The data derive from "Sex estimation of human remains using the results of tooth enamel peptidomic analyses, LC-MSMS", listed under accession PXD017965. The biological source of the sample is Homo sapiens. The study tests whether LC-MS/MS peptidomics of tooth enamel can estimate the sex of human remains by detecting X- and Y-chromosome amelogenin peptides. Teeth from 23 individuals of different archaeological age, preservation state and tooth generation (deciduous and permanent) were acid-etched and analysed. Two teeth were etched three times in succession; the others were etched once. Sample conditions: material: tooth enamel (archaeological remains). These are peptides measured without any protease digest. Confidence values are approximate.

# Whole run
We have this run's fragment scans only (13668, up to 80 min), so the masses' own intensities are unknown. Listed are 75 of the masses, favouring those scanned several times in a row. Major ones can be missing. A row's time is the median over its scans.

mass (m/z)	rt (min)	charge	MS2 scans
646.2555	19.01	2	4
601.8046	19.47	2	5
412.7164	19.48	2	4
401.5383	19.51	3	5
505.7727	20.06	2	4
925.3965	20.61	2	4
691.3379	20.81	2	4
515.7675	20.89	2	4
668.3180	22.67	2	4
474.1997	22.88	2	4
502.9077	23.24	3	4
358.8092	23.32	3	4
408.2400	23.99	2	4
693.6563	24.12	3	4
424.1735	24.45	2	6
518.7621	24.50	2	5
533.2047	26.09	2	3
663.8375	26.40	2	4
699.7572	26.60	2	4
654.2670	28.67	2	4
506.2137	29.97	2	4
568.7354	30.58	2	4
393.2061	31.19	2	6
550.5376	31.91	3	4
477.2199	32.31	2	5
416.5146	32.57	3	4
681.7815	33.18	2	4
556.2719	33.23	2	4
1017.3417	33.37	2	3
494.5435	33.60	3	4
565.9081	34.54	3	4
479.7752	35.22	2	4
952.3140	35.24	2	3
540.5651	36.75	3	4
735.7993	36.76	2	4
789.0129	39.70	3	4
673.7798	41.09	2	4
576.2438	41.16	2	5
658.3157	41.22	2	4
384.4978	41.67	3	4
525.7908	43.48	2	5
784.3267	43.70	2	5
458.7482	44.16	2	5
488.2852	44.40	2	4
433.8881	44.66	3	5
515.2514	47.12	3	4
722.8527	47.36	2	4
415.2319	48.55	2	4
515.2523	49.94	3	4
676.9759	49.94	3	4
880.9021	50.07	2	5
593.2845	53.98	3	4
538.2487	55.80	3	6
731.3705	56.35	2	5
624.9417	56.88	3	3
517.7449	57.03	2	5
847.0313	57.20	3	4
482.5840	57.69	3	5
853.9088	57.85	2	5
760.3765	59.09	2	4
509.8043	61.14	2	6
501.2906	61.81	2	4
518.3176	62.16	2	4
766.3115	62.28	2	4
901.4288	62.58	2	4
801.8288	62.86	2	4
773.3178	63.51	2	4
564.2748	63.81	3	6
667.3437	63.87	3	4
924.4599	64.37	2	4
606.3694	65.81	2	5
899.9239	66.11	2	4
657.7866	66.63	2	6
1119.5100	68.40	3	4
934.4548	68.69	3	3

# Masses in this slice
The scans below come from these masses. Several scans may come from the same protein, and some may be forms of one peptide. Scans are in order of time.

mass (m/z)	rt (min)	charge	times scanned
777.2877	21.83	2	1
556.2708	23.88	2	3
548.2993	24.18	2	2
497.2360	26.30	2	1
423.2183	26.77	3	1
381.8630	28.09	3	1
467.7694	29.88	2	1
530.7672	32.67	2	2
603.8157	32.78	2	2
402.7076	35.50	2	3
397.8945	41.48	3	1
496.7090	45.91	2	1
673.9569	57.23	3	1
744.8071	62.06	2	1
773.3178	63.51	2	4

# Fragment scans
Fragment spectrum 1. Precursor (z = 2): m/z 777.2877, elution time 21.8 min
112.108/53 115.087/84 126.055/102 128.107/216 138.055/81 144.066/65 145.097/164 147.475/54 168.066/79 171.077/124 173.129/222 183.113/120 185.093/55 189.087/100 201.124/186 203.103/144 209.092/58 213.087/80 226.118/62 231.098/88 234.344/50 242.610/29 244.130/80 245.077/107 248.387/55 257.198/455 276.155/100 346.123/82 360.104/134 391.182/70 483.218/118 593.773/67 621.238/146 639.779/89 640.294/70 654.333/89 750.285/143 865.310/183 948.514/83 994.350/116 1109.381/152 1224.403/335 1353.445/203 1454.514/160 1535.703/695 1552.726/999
Assignment: VTEDDEDEDDDKE
Confidence in the match: high, 99%
Protein: Testican-1 (SPOCK1, Q08629)
Marked peaks:
a(2): 173.129
b(2)-H2O: 183.113
b(2): 201.124
y(2): 276.155
internal TED: 346.123
internal EDD: 360.104
y(3): 391.182
y(5): 621.238
y(6): 750.285
y(7): 865.310
y(8): 994.350
y(9): 1109.381
y(10): 1224.403
y(11): 1353.445
y(12): 1454.514

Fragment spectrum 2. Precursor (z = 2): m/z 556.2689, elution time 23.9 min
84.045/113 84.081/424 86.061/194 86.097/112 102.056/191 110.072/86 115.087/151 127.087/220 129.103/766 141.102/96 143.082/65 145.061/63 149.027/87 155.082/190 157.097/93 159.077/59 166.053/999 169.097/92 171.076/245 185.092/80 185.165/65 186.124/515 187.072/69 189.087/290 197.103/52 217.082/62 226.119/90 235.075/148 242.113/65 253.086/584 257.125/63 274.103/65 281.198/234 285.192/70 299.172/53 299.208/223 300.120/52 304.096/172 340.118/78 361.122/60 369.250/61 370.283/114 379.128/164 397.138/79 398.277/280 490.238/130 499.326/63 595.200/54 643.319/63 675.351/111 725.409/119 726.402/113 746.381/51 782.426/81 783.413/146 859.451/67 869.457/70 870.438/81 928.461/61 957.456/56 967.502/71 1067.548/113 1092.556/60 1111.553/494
Assignment: GKIVTSEGSSM[Oxidation]
Confidence in the match: high, 99%
Protein: Collagen alpha-1(XVII) chain (COL17A1, Q9UMD9)
Marked peaks:
imm(E-H2O): 84.045
imm(K-NH3): 84.081
imm(L/I): 86.097
imm(E): 102.056
y(1): 166.053
b(2)-NH3: 169.097
b(2): 186.124
y(2)-CH4SO: 189.087
y(2)-H2O: 235.075
y(2): 253.086
internal SEG: 274.103
b(3)-H2O: 281.198
b(3): 299.208
y(3): 340.118
a(4): 370.283
y(4)-H2O: 379.128
y(4): 397.138
b(4): 398.277
b(5): 499.326
y(6)-H2O: 595.200
b(9): 859.451

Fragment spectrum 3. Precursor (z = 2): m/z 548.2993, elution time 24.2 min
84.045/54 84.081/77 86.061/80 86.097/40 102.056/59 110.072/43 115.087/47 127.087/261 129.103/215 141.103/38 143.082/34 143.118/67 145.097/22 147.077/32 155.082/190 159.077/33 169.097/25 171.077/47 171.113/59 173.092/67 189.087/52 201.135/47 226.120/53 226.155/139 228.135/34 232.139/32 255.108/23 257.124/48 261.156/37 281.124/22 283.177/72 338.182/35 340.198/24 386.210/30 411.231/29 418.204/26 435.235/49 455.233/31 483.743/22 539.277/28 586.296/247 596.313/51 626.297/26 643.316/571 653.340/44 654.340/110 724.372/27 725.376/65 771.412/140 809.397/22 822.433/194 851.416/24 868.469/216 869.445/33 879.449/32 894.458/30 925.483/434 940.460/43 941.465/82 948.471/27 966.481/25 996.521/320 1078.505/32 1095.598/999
Assignment: VAGPKGPAGERG
Confidence in the match: high, 99%
Protein: Collagen alpha-1(I) chain (COL1A1, P02452)
Marked peaks:
imm(E-H2O): 84.045
imm(K-NH3): 84.081
imm(E): 102.056
a(2): 143.118
b(2): 171.113
internal AGP: 226.120
b(3): 228.135
y(2): 232.139
internal GPK: 283.177
internal GPKG: 340.198
y(8) 2+: 386.210
y(4): 418.204
y(6): 586.296
y(7)-NH3: 626.297
y(7): 643.316
y(8): 771.412
y(9): 868.469
y(10): 925.483
y(11): 996.521
precursor: 1095.598

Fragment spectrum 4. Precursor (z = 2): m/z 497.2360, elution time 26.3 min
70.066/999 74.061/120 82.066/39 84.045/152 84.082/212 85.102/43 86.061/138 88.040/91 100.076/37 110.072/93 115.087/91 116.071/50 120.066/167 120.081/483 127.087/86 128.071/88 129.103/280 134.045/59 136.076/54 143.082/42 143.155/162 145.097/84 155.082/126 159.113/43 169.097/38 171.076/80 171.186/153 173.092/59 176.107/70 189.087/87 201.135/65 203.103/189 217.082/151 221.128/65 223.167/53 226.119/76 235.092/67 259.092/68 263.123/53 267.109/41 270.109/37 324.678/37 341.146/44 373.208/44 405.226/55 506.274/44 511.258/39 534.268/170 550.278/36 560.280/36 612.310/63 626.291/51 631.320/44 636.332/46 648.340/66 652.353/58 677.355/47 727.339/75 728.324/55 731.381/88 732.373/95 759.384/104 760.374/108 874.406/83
Assignment: FTREPQDT
Confidence in the match: high, 98%
Protein: Clusterin (CLU, P10909)
Marked peaks:
imm(P): 70.066
imm(T): 74.061
imm(E-H2O): 84.045
imm(D): 88.040
y(1): 120.066
imm(F): 120.081
y(2)-H2O: 217.082
a(2): 221.128
y(2): 235.092
internal PQD: 341.146
b(3): 405.226
a(4): 506.274
b(4): 534.268
b(5): 631.320
y(6)-H2O: 727.339
y(6)-NH3: 728.324
a(6): 731.381
b(6): 759.384
b(7): 874.406

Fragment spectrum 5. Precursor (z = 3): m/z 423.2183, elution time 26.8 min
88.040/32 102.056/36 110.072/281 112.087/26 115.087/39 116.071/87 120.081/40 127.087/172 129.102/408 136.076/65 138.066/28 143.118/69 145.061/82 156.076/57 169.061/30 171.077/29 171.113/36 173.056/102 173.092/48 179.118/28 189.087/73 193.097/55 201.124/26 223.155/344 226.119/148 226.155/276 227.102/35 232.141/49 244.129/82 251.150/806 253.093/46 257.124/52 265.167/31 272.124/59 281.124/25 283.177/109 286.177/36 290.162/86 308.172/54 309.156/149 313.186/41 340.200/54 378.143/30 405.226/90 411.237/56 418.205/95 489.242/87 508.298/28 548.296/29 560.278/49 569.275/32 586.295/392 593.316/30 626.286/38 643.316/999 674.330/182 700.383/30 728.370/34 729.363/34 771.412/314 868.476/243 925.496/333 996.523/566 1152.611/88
Against scan 3, this peptide measures about 172.05 Da heavier. Shared peaks include scan 3's y(2), y(4), y(6), y(7), y(8) and y(11).
Assignment: DGVAGPKGPAGERG
Confidence in the match: high, 99%
Protein: Collagen alpha-1(I) chain (COL1A1, P02452)
Marked peaks:
a(1): 88.040
imm(E): 102.056
imm(R-NH3): 112.087
internal VA-CO: 143.118
a(2): 145.061
internal VA: 171.113
b(2): 173.056
internal AGP: 226.119
internal PK: 226.155
y(2): 232.141
a(3): 244.129
b(3): 272.124
internal GPK: 283.177
internal GPKG: 340.200
y(4): 418.205
y(5): 489.242
y(12) 2+: 548.296
y(6): 586.295
y(7)-NH3: 626.286
y(7): 643.316
y(8): 771.412
y(11): 996.523
y(13): 1152.611

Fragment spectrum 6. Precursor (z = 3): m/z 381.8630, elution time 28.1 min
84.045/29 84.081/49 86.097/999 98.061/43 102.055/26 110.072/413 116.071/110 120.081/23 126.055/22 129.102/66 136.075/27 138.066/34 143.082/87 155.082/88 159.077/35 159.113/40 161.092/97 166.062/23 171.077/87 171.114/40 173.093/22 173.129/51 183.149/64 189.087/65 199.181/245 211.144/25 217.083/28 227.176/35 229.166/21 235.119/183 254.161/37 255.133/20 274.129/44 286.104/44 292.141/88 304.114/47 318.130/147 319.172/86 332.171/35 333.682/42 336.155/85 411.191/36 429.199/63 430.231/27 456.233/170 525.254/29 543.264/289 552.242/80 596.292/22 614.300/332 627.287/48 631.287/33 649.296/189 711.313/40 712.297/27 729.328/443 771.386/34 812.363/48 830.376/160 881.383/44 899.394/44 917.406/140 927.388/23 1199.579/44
Assignment: LLSTDASHSRG
Confidence in the match: high, 99%
Protein: Collagen alpha-1(XVII) chain (COL17A1, Q9UMD9)
Marked peaks:
imm(L/I): 86.097
imm(H): 110.072
internal AS: 159.077
internal ST-CO: 161.092
internal ST-H2O: 171.077
internal ST: 189.087
a(2): 199.181
internal TD: 217.083
b(2): 227.176
internal STD-H2O: 286.104
internal STD: 304.114
y(3): 319.172
y(4): 456.233
y(5)-H2O: 525.254
y(5): 543.264
y(6)-H2O: 596.292
y(6): 614.300
y(7)-H2O: 711.313
y(7)-NH3: 712.297
y(7): 729.328
y(8)-H2O: 812.363
y(8): 830.376
y(9)-H2O: 899.394
y(9): 917.406

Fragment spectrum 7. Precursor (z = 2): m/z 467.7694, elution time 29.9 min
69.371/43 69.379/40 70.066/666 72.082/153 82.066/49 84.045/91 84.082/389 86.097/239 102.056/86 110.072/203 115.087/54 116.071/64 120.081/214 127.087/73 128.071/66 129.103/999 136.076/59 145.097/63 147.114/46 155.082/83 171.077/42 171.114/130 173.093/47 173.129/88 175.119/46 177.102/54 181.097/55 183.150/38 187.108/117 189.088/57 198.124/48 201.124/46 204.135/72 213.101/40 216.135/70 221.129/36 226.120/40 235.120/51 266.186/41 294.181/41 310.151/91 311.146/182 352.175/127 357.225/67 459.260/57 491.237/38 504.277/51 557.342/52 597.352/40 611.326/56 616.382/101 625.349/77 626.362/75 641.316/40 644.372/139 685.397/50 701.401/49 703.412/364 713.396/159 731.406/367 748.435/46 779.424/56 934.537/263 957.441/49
Assignment: SLRISSSKG
Confidence in the match: high, 99%
Protein: Keratin, type I cytoskeletal 10 (KRT10, P13645) (or a close relative), a common contaminant
Marked peaks:
imm(K-NH3): 84.082
imm(L/I): 86.097
a(2): 173.129
y(2)-NH3: 187.108
b(2): 201.124
y(2): 204.135
b(3): 357.225
precursor-NH3 2+: 459.260
b(5): 557.342
a(6): 616.382
b(6)-H2O: 626.362
b(6): 644.372
a(7): 703.412
b(7)-H2O: 713.396
b(7): 731.406
precursor: 934.537

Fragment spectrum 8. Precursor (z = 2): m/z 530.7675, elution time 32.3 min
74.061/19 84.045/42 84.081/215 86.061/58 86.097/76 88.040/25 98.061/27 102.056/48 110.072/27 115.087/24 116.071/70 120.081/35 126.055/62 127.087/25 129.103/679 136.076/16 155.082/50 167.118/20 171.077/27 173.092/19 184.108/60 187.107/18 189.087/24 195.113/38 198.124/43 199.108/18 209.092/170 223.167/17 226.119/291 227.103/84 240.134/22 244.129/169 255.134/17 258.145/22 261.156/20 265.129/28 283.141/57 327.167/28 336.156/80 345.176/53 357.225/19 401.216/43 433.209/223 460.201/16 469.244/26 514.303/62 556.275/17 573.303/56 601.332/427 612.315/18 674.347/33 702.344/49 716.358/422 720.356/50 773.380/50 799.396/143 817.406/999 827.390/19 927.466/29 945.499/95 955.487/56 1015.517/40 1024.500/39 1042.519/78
Assignment: DKTDSLREP
Confidence in the match: high, 99%
Protein: Odontogenic ameloblast-associated protein (ODAM, A1E959)
Marked peaks:
imm(T): 74.061
imm(E-H2O): 84.045
imm(K-NH3): 84.081
imm(L/I): 86.097
a(1): 88.040
y(1)-H2O: 98.061
imm(E): 102.056
y(1): 116.071
b(2)-H2O: 226.119
b(2)-NH3: 227.103
b(2): 244.129
b(3)-H2O: 327.167
b(3): 345.176
internal SLR: 357.225
y(3): 401.216
b(4): 460.201
y(4): 514.303
y(5): 601.332
y(6): 716.358
b(7)-NH3: 799.396
y(7): 817.406
b(8)-H2O: 927.466
y(8): 945.499

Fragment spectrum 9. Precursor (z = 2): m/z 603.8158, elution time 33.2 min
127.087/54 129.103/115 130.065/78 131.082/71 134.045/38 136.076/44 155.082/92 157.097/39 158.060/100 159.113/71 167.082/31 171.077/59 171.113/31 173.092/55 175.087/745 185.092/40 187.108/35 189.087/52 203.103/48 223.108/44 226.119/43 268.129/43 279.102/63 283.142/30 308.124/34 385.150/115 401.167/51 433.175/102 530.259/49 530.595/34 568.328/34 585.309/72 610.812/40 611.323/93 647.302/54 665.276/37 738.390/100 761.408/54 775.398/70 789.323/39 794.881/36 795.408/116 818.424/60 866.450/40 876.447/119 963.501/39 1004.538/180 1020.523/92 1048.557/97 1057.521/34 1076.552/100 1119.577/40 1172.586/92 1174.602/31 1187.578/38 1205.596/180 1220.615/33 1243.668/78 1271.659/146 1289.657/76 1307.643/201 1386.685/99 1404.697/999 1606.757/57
Assignment: SVGPAGPRGPAGPS
Confidence in the match: fairly high, 90%
Protein: Collagen alpha-2(I) chain (COL1A2, P08123)
Marked peaks:
a(2): 159.113
y(2)-H2O: 185.092
b(2): 187.108
y(2): 203.103
b(3)-H2O: 226.119
y(8): 738.390
b(9)-H2O: 761.408
y(9): 795.408
y(10): 866.450
y(11): 963.501
b(12): 1004.538
y(12): 1020.523

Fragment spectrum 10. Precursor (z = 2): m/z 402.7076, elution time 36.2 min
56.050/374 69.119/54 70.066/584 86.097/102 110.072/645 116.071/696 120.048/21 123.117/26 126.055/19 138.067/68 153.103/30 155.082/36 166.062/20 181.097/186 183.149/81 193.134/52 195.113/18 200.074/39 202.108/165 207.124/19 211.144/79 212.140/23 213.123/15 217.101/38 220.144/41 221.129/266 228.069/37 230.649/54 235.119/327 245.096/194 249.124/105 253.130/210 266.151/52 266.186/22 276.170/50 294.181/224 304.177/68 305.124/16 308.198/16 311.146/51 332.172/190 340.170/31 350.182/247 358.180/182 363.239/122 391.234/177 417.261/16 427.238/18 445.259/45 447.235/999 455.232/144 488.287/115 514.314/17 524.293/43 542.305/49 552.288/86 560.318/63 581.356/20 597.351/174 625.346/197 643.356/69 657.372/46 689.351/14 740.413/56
Assignment: not identified

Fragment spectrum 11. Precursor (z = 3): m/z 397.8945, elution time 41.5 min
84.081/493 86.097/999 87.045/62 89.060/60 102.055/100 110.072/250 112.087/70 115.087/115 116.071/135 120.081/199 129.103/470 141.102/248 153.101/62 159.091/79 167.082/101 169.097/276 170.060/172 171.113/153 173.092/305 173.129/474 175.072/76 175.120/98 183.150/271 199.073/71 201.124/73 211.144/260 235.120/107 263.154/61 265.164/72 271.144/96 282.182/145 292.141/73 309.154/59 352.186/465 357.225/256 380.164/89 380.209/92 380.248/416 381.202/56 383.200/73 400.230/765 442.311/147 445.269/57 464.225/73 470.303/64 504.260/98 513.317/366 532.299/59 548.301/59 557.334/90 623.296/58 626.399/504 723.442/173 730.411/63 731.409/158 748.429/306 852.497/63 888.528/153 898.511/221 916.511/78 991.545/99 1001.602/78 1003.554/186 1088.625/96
Compared with scan 7, the neutral mass is about 257.14 Da heavier. Recurring here: that scan's b(2), b(3), b(5) and b(7).
Assignment: SLRISSSKGSLG
Confidence in the match: high, 99%
Protein: Keratin, type I cytoskeletal 10 (KRT10, P13645) (or a close relative), a common contaminant
Marked peaks:
imm(K-NH3): 84.081
imm(L/I): 86.097
imm(R-NH3): 112.087
y(2)-H2O: 171.113
a(2): 173.129
b(2): 201.124
b(3): 357.225
a(4): 442.311
b(4): 470.303
y(6): 548.301
b(5): 557.334
b(7): 731.409
a(9): 888.528
b(9)-H2O: 898.511
b(9): 916.511
y(10): 991.545
b(10): 1003.554

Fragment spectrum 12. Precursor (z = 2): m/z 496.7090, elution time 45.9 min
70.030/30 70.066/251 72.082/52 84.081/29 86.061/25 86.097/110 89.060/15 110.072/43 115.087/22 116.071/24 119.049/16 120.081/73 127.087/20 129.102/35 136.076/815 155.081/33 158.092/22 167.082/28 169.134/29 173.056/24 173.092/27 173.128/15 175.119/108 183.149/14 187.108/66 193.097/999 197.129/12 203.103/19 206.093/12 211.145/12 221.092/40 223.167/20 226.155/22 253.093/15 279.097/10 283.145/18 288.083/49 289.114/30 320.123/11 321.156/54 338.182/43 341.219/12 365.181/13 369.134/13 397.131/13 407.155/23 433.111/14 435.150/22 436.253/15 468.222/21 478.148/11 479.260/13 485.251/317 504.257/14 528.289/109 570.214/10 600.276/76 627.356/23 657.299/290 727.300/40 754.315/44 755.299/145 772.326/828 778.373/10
Assignment: GYDGDFYR
Confidence in the match: high, 98%
Protein: Collagen alpha-2(I) chain (COL1A2, P08123)
Marked peaks:
imm(F): 120.081
imm(Y): 136.076
y(1)-NH3: 158.092
internal DG: 173.056
y(1): 175.119
a(2): 193.097
b(2): 221.092
internal YD: 279.097
internal DGD: 288.083
internal GDF: 320.123
y(2)-NH3: 321.156
y(2): 338.182
internal DGDF: 435.150
y(3)-NH3: 468.222
y(3): 485.251
y(4): 600.276
y(5): 657.299
y(6)-H2O: 754.315
y(6)-NH3: 755.299
y(6): 772.326

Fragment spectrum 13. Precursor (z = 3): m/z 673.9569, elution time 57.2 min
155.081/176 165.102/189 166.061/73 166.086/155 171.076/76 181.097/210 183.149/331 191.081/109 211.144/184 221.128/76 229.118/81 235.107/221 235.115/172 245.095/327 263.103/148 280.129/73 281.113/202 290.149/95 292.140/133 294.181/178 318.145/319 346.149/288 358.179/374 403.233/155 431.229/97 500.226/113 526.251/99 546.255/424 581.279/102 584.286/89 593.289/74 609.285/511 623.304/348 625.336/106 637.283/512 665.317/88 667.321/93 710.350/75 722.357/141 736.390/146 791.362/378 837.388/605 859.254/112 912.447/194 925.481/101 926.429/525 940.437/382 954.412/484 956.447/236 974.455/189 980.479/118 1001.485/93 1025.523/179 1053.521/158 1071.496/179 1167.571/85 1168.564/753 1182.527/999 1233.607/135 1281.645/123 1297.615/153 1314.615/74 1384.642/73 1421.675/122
Assignment: not identified

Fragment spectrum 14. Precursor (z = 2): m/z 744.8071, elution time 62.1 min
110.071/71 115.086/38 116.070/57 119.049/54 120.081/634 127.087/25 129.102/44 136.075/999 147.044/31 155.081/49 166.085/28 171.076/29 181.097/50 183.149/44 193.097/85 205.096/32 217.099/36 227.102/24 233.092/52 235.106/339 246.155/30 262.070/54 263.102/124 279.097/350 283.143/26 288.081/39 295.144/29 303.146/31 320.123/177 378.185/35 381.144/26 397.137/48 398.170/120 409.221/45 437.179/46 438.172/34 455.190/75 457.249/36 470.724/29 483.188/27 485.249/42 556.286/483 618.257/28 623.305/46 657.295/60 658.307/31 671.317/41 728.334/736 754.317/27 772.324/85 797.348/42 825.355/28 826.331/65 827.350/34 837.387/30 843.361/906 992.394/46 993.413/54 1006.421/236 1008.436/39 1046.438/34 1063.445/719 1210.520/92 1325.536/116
Assignment: YDFGYDGDFYRA
Confidence in the match: high, 99%
Protein: Collagen alpha-2(I) chain (COL1A2, P08123)
Marked peaks:
imm(F): 120.081
imm(Y): 136.075
internal FG: 205.096
internal DF-CO: 235.106
y(2): 246.155
internal DF: 263.102
b(2): 279.097
internal DGD: 288.081
internal DFG: 320.123
a(3): 398.170
y(3): 409.221
a(4): 455.190
b(4): 483.188
y(4): 556.286
y(5): 671.317
y(6): 728.334
y(7)-H2O: 825.355
y(7)-NH3: 826.331
y(7): 843.361
y(8): 1006.421
y(9): 1063.445
y(10): 1210.520
y(11): 1325.536

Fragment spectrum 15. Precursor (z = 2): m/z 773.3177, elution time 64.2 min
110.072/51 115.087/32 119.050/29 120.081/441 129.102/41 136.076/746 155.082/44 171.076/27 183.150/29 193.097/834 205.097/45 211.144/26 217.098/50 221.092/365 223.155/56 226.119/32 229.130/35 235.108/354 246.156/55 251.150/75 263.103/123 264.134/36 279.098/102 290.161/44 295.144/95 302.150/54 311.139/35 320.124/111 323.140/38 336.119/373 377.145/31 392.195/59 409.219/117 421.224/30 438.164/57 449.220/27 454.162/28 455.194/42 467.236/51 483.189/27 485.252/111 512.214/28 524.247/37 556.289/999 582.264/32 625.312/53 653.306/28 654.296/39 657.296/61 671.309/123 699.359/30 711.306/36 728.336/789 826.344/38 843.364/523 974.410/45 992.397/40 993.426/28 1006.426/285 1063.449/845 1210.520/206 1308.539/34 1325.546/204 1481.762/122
Against scan 14, the neutral mass is about 57.02 Da heavier. Shared peaks include that scan's y(4), y(5), y(6), y(7), y(8), y(9), y(10) and y(11). Moved by the same mass: scan 14's b(2) to 336.119 (b(3) here).
Assignment: GYDFGYDGDFYRA
Confidence in the match: high, 99%
Protein: Collagen alpha-2(I) chain (COL1A2, P08123)
Marked peaks:
imm(F): 120.081
imm(Y): 136.076
a(2): 193.097
internal FG: 205.097
b(2): 221.092
y(2)-NH3: 229.130
internal DF-CO: 235.108
y(2): 246.156
internal DF: 263.103
internal YD: 279.098
internal FY: 311.139
internal DFG: 320.124
b(3): 336.119
y(3)-NH3: 392.195
y(3): 409.219
a(4): 455.194
b(4): 483.189
y(4): 556.289
internal DFYR: 582.264
y(5)-H2O: 653.306
y(5): 671.309
y(6)-NH3: 711.306
y(6): 728.336
y(7)-NH3: 826.344
y(7): 843.364
y(8): 1006.426
y(9): 1063.449
y(10): 1210.520
y(11): 1325.546

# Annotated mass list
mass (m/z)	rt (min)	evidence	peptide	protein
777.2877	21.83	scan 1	VTEDDEDEDDDKE	SPOCK1
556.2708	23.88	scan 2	GKIVTSEGSSM[Oxidation]	COL17A1
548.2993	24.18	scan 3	VAGPKGPAGERG	COL1A1
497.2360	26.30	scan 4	FTREPQDT	CLU
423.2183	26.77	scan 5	DGVAGPKGPAGERG	COL1A1
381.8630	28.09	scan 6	LLSTDASHSRG	COL17A1
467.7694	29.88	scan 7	SLRISSSKG	KRT10 (or a close relative), a contaminant
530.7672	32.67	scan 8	DKTDSLREP	ODAM
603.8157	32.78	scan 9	SVGPAGPRGPAGPS	COL1A2
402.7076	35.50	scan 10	not assigned	-
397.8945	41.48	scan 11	SLRISSSKGSLG	KRT10 (or a close relative), a contaminant
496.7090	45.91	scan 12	GYDGDFYR	COL1A2
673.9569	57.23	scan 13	not assigned	-
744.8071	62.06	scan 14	YDFGYDGDFYRA	COL1A2
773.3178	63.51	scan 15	GYDFGYDGDFYRA	COL1A2

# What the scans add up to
- Scans 2 and 6: 2 peptides of Collagen alpha-1(XVII) chain (COL17A1, Q9UMD9). These scans cover residues 806-816 and 1281-1291 of its 1497 residues.
- Scans 3 and 5: 2 peptides of Collagen alpha-1(I) chain (COL1A1, P02452). These scans cover residues 499-512 of its 1464 residues.
- Scans 7 and 11: 2 peptides of Keratin, type I cytoskeletal 10 (KRT10, P13645), a common contaminant. These scans cover residues 33-44 of its 584 residues.
- Scans 9, 12, 14 and 15: 4 peptides of Collagen alpha-2(I) chain (COL1A2, P08123). These scans cover residues 1046-1059 and 1107-1119 of its 1366 residues.